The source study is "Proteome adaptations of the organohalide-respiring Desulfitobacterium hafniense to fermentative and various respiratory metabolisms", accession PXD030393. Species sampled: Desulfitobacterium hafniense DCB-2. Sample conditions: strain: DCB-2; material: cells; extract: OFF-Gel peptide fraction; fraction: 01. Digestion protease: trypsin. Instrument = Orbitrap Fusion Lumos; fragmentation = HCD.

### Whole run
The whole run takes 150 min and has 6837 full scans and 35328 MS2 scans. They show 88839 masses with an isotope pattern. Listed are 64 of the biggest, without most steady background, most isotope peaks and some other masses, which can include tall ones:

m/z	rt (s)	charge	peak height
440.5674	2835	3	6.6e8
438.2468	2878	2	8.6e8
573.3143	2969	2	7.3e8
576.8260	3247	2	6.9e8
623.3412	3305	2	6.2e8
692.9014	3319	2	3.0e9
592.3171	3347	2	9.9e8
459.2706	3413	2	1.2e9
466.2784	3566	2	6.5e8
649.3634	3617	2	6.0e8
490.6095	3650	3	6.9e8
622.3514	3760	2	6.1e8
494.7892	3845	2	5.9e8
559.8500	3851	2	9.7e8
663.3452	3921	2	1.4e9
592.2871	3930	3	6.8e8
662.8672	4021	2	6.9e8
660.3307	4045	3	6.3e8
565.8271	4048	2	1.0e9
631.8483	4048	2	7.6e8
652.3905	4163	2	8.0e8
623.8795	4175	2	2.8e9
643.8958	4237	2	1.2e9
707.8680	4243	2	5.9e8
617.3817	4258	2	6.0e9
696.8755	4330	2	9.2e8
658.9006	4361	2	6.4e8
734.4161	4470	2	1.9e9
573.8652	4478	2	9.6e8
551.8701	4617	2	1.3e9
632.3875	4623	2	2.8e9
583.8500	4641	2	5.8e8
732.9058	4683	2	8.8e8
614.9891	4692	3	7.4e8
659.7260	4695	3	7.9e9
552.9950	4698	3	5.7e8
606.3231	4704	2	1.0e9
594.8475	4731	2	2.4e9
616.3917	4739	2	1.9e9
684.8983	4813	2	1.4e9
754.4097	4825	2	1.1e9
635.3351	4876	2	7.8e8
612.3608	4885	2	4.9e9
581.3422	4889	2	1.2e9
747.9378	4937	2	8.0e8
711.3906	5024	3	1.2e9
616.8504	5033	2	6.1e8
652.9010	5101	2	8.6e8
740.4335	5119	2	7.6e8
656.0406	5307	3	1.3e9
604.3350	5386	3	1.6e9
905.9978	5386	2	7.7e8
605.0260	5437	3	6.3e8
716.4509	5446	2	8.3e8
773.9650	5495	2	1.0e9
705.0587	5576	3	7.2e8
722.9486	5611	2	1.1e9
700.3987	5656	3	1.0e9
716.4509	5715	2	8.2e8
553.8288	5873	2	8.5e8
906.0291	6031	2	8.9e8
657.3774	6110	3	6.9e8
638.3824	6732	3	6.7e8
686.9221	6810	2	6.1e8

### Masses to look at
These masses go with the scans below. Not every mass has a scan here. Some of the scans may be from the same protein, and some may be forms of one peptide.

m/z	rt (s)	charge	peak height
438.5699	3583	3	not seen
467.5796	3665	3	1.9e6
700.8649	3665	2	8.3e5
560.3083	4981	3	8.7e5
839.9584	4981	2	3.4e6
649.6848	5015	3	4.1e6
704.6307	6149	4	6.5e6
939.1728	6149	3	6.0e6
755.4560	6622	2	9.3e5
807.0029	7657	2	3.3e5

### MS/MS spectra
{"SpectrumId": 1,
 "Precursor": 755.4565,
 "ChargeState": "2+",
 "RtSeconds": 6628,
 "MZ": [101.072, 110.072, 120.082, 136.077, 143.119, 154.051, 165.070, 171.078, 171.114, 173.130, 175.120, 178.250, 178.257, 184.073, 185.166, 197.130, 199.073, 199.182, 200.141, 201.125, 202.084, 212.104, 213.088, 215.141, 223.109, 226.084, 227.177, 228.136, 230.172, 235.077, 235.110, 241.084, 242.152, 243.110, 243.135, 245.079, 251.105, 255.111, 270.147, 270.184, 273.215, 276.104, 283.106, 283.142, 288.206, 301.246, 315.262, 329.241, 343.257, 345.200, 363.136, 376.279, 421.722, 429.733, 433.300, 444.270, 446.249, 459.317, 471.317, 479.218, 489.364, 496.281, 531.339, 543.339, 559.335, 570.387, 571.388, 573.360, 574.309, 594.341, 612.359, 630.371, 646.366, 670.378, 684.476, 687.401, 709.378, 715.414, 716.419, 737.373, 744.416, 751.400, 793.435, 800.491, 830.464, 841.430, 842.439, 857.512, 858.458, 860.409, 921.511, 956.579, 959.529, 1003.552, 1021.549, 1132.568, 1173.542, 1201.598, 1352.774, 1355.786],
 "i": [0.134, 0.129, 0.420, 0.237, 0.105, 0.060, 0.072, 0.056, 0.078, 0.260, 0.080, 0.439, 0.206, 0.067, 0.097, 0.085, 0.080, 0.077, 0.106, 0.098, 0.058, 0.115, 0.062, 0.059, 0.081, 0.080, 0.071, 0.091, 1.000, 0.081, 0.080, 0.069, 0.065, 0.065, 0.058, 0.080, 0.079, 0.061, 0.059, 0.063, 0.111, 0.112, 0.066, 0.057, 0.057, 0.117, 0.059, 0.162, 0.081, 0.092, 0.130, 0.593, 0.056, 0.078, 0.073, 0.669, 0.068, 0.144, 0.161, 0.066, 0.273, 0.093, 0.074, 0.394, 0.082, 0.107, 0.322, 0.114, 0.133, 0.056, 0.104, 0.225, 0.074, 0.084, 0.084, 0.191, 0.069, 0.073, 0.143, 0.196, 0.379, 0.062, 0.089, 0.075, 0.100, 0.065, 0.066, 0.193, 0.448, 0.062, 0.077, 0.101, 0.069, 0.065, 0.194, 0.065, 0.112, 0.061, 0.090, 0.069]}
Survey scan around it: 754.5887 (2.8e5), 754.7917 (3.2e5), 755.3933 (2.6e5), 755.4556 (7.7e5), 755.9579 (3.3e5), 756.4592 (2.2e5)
Interpreted peaks:
  376.279 y1
  489.364 y2
  345.200 b1
  446.249 b2
  559.335 b3
  646.366 b4
  793.435 b5
  1021.549 b7
  531.339 a3
  120.082 Imm-F
  230.172 tag ion
Peptide: [+229.1629]-DTLSFLDLK[+229.1629]
Reliability: good

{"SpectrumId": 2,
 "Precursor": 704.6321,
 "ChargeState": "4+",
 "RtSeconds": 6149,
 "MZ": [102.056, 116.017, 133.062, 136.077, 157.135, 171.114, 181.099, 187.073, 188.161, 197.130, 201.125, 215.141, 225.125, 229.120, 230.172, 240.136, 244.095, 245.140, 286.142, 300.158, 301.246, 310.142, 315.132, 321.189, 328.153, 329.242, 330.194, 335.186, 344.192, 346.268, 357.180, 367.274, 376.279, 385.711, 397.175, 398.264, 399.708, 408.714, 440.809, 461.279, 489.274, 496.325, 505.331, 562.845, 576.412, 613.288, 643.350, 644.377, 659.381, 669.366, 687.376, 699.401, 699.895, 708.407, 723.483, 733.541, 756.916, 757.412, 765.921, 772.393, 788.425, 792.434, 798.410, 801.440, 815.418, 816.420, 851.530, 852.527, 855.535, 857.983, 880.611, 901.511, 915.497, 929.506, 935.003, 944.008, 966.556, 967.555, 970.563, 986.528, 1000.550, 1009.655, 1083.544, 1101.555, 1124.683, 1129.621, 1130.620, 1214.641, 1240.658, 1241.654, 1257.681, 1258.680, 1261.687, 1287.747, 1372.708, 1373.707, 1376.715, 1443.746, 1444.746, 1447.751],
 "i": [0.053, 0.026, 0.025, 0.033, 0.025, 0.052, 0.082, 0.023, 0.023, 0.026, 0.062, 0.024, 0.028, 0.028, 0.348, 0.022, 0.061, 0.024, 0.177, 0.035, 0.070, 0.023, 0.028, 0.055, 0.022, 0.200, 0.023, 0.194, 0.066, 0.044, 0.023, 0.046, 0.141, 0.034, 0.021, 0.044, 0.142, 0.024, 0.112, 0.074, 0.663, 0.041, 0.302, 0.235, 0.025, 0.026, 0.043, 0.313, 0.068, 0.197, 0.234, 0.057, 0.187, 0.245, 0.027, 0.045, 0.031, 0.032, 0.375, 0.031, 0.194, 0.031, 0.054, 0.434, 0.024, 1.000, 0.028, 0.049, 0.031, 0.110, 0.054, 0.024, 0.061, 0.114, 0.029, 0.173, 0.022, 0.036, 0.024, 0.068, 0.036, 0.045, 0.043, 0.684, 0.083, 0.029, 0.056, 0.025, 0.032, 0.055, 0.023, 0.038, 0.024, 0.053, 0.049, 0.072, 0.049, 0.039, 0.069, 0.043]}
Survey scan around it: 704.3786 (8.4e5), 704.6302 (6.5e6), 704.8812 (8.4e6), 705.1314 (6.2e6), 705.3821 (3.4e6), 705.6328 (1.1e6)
Interpreted peaks:
  376.279 y1
  733.541 y2
  367.274 y2 2+
  880.611 y3
  440.809 y3 2+
  1009.655 y4
  505.331 y4 2+
  1124.683 y5
  562.845 y5 2+
  1287.747 y6
  644.377 y6 2+
  708.407 y7 2+
  765.921 y8 2+
  801.440 y9 2+
  857.983 y10 2+
  915.497 y11 2+
  944.008 y12 2+
  1000.550 y13 2+
  329.242 b1
  489.274 b2
  687.376 b4
  816.420 b5
  929.506 b6
  986.528 b7
  1101.555 b8
  1214.641 b9
  496.325 y4-H2O 2+
  699.401 y7-H2O 2+
  699.895 y7-NH3 2+
  756.916 y8-H2O 2+
  757.412 y8-NH3 2+
  792.434 y9-H2O 2+
  935.003 y12-H2O 2+
  669.366 b4-H2O
  798.410 b5-H2O
  1083.544 b8-H2O
  301.246 a1
  461.279 a2
  659.381 a4
  788.425 a5
  901.511 a6
  171.114 internal-LG
  187.073 internal-AD
  201.125 internal-DL-CO
  229.120 internal-DL
  244.095 internal-DQ
  286.142 internal-LGD
  300.158 internal-ELG
  310.142 internal-PTE-H2O
  315.132 internal-ADQ
  328.153 internal-PTE
  357.180 internal-GDLA
  613.288 internal-PTELGD
  102.056 Imm-E
  136.077 Imm-Y
  230.172 tag ion
Peptide: [+229.1629]-VC[+57.0215]PTELGDLADQYDEFK[+229.1629]K[+229.1629]
Reliability: firm

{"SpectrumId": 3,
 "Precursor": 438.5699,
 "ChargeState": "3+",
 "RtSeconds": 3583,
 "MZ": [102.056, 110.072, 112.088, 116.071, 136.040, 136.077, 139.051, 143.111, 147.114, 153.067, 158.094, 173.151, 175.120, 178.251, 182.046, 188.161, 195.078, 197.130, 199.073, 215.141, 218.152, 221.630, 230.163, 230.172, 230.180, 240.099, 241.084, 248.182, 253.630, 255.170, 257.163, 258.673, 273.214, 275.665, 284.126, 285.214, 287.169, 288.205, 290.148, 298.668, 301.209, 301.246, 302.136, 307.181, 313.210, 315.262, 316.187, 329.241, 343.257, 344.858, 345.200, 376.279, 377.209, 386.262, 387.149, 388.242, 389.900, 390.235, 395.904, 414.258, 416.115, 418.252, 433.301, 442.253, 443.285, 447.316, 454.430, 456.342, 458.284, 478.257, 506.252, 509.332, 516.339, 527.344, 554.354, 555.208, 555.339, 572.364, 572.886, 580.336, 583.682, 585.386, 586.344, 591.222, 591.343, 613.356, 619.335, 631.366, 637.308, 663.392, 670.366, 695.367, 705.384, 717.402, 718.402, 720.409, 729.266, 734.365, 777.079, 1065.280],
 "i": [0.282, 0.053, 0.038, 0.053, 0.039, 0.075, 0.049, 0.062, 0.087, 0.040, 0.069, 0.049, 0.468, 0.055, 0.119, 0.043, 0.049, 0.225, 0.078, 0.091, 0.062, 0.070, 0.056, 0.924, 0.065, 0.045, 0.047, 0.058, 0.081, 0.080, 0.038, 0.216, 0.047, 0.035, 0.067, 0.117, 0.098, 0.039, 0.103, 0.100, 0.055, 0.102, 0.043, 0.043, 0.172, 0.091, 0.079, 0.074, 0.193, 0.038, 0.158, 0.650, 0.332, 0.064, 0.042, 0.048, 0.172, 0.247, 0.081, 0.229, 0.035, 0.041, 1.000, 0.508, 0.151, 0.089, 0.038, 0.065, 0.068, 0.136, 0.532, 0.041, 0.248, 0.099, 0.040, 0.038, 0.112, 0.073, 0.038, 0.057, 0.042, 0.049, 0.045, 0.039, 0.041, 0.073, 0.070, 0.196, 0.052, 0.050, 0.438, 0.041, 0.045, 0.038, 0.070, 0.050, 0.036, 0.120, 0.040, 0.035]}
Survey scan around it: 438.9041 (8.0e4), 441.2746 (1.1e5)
Interpreted peaks:
  376.279 y1
  433.301 y2
  580.336 y3
  695.367 y4
  377.209 b1
  506.252 b2
  619.335 b3
  734.365 b4
  516.339 y3-CH4SO
  631.366 y4-CH4SO
  442.253 b2-CH4SO
  555.339 b3-CH4SO
  670.366 b4-CH4SO
  478.257 a2
  591.343 a3
  102.056 Imm-E
  230.172 tag ion
Peptide: [+229.1629]-M[+15.9949]ELDM[+15.9949]GK[+229.1629]
Reliability: firm

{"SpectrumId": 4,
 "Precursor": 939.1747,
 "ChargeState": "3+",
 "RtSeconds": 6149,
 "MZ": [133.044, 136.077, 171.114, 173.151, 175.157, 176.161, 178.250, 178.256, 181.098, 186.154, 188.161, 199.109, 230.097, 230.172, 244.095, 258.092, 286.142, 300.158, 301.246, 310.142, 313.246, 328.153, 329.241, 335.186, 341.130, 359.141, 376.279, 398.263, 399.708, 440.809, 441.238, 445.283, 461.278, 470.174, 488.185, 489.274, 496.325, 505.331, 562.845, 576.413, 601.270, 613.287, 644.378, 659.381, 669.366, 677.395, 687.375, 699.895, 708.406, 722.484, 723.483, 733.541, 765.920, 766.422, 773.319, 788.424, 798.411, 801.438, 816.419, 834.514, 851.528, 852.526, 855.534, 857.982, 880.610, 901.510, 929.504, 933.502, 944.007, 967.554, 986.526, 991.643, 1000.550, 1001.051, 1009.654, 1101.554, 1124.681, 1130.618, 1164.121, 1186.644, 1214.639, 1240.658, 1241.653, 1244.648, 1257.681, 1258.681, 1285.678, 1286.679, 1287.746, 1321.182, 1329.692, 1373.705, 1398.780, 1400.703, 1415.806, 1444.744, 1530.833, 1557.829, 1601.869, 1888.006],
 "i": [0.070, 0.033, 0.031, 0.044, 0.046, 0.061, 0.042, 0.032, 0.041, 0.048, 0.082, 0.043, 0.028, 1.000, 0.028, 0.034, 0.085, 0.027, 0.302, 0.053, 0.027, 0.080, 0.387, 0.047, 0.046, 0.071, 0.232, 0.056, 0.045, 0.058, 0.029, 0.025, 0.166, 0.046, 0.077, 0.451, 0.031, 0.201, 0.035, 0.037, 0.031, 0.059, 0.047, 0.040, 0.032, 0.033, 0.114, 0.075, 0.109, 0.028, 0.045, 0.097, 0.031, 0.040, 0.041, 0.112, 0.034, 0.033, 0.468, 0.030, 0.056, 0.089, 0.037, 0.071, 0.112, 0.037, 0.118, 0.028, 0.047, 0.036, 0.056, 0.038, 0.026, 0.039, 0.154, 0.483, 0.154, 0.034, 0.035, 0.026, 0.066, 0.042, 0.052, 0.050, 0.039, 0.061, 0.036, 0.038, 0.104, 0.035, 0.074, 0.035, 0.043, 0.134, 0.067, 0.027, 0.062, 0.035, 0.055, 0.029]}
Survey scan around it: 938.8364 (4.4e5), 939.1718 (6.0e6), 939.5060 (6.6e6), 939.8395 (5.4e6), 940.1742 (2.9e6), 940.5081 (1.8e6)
Same neutral mass as scan 2, at another charge and at about the same time. Shared peaks include scan 2's y6, y6 2+, y7 2+, y8 2+, y9 2+, y10 2+, y12 2+ and y13 2+.
Interpreted peaks:
  376.279 y1
  733.541 y2
  880.610 y3
  440.809 y3 2+
  1009.654 y4
  505.331 y4 2+
  1124.681 y5
  562.845 y5 2+
  1287.746 y6
  644.378 y6 2+
  1415.806 y7
  708.406 y7 2+
  1530.833 y8
  765.920 y8 2+
  1601.869 y9
  801.438 y9 2+
  857.982 y10 2+
  944.007 y12 2+
  1000.550 y13 2+
  1164.121 y16 2+
  329.241 b1
  489.274 b2
  687.375 b4
  816.419 b5
  929.504 b6
  986.526 b7
  1101.554 b8
  1214.639 b9
  1285.678 b10
  1400.703 b11
  991.643 y4-H2O
  496.325 y4-H2O 2+
  1398.780 y7-NH3
  699.895 y7-NH3 2+
  669.366 b4-H2O
  798.411 b5-H2O
  301.246 a1
  461.278 a2
  659.381 a4
  788.424 a5
  901.510 a6
  1186.644 a9
  1257.681 a10
  933.502 p-NH3 3+
  171.114 internal-LG
  181.098 internal-PT-H2O
  199.109 internal-PT
  230.097 internal-C[+57.0215]P-CO
  244.095 internal-DQ
  258.092 internal-C[+57.0215]P
  286.142 internal-LGD
  300.158 internal-ELG
  310.142 internal-PTE-H2O
  328.153 internal-PTE
  341.130 internal-C[+57.0215]PT-H2O
  359.141 internal-C[+57.0215]PT
  441.238 internal-PTEL
  488.185 internal-C[+57.0215]PTE
  613.287 internal-PTELGD
  133.044 Imm-C(cam)
  136.077 Imm-Y
  230.172 tag ion
  766.422 y8 2+ M+1
  1001.051 y13 2+ M+1
  1286.679 b10 M+1
Peptide: [+229.1629]-VC[+57.0215]PTELGDLADQYDEFK[+229.1629]K[+229.1629]
Reliability: firm

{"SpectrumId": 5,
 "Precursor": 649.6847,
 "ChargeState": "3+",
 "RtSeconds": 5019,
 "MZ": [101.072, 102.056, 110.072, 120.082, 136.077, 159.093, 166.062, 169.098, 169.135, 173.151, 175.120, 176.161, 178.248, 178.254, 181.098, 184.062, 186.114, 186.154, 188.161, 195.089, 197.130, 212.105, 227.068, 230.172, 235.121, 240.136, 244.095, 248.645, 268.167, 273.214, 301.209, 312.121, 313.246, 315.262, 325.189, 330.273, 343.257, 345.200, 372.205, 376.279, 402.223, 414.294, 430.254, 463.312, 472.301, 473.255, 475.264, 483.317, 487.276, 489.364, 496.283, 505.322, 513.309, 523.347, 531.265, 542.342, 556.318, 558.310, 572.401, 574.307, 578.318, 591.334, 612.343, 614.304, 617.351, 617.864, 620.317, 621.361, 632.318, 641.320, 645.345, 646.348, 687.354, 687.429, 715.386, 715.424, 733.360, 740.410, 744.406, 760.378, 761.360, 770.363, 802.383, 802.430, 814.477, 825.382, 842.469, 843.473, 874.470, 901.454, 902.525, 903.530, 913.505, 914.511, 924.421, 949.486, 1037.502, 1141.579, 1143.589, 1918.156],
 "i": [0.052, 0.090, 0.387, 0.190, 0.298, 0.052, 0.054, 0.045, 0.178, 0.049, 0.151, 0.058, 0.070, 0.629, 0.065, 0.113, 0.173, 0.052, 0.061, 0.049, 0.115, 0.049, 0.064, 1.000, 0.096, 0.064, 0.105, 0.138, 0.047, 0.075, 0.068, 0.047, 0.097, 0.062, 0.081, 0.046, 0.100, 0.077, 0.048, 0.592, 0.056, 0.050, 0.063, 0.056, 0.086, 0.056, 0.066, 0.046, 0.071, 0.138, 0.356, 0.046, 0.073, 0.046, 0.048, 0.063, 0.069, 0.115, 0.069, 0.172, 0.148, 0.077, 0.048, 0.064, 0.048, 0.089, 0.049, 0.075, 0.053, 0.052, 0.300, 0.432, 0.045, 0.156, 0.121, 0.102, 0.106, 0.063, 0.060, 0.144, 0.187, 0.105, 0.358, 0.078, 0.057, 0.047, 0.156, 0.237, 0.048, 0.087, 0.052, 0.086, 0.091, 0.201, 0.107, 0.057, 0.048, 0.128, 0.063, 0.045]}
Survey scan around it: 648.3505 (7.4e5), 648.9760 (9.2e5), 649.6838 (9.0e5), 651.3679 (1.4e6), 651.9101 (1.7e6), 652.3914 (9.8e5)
Interpreted peaks:
  376.279 y1
  574.307 b4
  802.430 b6
  949.486 b7
  102.056 Imm-E
  110.072 Imm-H
  120.082 Imm-F
  230.172 tag ion
Peptide: [+229.1629]-GSAEIDFVVDDGHK[+229.1629]
Reliability: good

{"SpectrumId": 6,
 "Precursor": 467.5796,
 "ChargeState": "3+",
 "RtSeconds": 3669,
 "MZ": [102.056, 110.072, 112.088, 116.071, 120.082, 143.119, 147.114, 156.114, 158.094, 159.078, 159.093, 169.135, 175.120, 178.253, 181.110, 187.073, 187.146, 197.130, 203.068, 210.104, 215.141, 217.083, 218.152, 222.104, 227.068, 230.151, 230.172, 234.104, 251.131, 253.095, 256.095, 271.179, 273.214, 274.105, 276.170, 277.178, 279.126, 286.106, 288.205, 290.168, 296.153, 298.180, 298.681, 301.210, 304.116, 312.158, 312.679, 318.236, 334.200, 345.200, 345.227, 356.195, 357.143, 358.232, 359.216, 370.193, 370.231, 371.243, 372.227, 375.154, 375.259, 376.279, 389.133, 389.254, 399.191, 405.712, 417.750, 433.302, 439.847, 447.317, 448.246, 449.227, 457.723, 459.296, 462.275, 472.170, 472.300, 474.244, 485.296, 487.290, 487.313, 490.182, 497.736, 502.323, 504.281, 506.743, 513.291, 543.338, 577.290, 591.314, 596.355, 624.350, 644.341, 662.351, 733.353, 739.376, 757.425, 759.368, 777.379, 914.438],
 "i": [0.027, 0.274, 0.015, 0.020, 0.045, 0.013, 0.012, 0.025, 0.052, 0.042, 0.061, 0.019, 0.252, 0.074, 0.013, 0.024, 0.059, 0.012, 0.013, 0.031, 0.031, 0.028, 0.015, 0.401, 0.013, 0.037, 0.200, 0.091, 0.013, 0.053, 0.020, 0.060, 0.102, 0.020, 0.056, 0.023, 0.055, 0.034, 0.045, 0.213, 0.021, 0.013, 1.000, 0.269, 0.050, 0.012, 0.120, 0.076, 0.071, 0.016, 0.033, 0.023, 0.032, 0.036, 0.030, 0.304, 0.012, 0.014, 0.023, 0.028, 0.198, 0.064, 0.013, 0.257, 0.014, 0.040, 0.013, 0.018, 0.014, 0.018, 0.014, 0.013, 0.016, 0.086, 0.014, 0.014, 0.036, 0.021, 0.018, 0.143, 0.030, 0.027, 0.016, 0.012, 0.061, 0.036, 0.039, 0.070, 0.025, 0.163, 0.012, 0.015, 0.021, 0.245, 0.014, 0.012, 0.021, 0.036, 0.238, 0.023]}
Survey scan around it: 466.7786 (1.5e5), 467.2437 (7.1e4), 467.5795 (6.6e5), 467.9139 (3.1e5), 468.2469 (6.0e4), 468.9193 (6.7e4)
Interpreted peaks:
  175.120 y1
  288.205 y2
  389.254 y3
  504.281 y4
  591.314 y5
  662.351 y6
  777.379 y7
  914.438 y8
  457.723 y8 2+
  301.210 b1
  487.290 b2
  624.350 b3
  312.679 b3 2+
  739.376 b4
  370.193 b4 2+
  405.712 b5 2+
  449.227 b6 2+
  506.743 b7 2+
  158.094 y1-NH3
  271.179 y2-NH3
  371.243 y3-H2O
  372.227 y3-NH3
  644.341 y6-H2O
  759.368 y7-H2O
  497.736 b7-H2O 2+
  273.214 a1
  459.296 a2
  596.355 a3
  159.078 internal-AS
  187.073 internal-DA
  187.146 internal-TI-CO
  197.130 internal-TI-H2O
  203.068 internal-SD
  215.141 internal-TI
  217.083 internal-DT
  253.095 internal-HD
  256.095 internal-DAS-H2O
  274.105 internal-DAS
  286.106 internal-SDT-H2O
  304.116 internal-SDT
  375.154 internal-ASDT
  389.133 internal-DASD
  110.072 Imm-H
  112.088 Imm-R-NH3
  159.093 Imm-W
  230.172 tag ion
Peptide: [+229.1629]-AWHDASDTIR
Reliability: firm

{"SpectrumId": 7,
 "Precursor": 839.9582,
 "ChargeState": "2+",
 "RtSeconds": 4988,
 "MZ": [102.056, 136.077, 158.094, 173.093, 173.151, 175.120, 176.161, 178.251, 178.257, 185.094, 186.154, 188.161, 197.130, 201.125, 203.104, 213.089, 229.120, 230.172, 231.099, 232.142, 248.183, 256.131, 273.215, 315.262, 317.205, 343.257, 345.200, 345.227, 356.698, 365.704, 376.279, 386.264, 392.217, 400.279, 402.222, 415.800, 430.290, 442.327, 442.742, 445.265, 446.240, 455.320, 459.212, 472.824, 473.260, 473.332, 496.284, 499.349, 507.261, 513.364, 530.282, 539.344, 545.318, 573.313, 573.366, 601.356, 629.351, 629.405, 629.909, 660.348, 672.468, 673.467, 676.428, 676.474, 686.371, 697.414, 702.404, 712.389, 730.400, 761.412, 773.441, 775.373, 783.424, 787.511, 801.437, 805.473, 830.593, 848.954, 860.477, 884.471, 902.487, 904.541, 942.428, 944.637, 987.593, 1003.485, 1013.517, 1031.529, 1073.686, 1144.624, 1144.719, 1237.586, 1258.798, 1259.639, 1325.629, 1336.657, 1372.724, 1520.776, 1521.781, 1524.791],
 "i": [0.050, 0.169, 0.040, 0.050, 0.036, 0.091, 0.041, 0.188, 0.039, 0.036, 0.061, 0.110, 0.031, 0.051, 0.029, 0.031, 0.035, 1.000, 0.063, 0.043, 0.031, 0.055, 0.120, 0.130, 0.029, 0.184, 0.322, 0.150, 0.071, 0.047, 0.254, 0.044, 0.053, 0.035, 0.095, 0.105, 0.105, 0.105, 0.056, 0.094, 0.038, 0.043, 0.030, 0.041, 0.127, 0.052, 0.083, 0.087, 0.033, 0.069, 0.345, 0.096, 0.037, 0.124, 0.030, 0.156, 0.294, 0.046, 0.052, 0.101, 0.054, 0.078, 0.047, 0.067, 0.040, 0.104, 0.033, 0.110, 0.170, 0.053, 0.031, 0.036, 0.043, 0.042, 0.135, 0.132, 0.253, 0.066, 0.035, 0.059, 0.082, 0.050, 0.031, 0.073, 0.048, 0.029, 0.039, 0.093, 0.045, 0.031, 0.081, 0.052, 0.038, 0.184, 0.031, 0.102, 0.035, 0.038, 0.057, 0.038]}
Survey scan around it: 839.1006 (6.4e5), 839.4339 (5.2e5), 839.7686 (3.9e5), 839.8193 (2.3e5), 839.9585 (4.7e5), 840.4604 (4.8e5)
Interpreted peaks:
  175.120 y1
  232.142 y2
  345.227 y3
  573.313 y5
  660.348 y6
  775.373 y7
  1003.485 y9
  1237.586 y11
  1336.657 y12
  343.257 b1
  442.327 b2
  513.364 b3
  676.428 b4
  805.473 b5
  904.541 b6
  158.094 y1-NH3
  315.262 a1
  102.056 Imm-E
  136.077 Imm-Y
  230.172 tag ion
Peptide: [+229.1629]-IVAYEVN[+0.9840]SNNIGR
Reliability: firm

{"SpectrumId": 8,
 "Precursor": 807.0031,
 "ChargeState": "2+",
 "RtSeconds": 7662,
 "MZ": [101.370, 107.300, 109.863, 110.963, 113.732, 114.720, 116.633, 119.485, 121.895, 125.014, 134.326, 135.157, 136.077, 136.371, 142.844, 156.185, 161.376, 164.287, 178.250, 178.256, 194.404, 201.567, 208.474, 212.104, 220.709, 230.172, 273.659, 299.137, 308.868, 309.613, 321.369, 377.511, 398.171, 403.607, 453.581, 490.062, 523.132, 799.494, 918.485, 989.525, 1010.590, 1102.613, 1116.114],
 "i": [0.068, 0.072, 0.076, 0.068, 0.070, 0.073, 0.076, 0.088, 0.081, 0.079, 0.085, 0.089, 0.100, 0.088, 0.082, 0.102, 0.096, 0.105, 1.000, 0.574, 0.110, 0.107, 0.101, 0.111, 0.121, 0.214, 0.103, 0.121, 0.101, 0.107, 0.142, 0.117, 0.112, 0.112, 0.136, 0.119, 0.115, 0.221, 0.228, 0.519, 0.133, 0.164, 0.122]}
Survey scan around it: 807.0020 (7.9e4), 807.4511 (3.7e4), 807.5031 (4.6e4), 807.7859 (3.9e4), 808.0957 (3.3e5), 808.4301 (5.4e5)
Interpreted peaks: no assignments
Peptide: no confident match

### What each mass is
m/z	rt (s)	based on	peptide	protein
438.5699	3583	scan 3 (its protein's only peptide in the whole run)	[+229.1629]-M[+15.9949]ELDM[+15.9949]GK[+229.1629]	Transcriptional regulator, XRE family (B8FRZ5) (rests on one peptide)
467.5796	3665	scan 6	[+229.1629]-AWHDASDTIR	Alkyl hydroperoxide reductase C (B8FTZ4)
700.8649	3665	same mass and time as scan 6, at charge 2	[+229.1629]-AWHDASDTIR	Alkyl hydroperoxide reductase C (B8FTZ4)
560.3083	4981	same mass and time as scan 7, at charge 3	[+229.1629]-IVAYEVN[+0.9840]SNNIGR	Alkyl hydroperoxide reductase C (B8FTZ4)
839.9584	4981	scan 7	[+229.1629]-IVAYEVN[+0.9840]SNNIGR	Alkyl hydroperoxide reductase C (B8FTZ4)
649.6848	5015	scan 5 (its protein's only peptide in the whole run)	[+229.1629]-GSAEIDFVVDDGHK[+229.1629]	ATPase (B8FR21) (rests on one peptide)
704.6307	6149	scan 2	[+229.1629]-VC[+57.0215]PTELGDLADQYDEFK[+229.1629]K[+229.1629]	Alkyl hydroperoxide reductase C (B8FTZ4)
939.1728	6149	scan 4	[+229.1629]-VC[+57.0215]PTELGDLADQYDEFK[+229.1629]K[+229.1629]	Alkyl hydroperoxide reductase C (B8FTZ4)
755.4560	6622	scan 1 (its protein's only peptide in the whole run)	[+229.1629]-DTLSFLDLK[+229.1629]	DNA methylase N-4/N-6 domain-containing protein (B8FV61) (rests on one peptide)
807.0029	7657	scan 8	unknown	-

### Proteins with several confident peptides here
- Scans 2, 4, 6 and 7: 3 peptides of Alkyl hydroperoxide reductase C (Dhaf_0476, B8FTZ4). These scans cover residues 46-63, 81-90 and 131-143 of its 187 residues.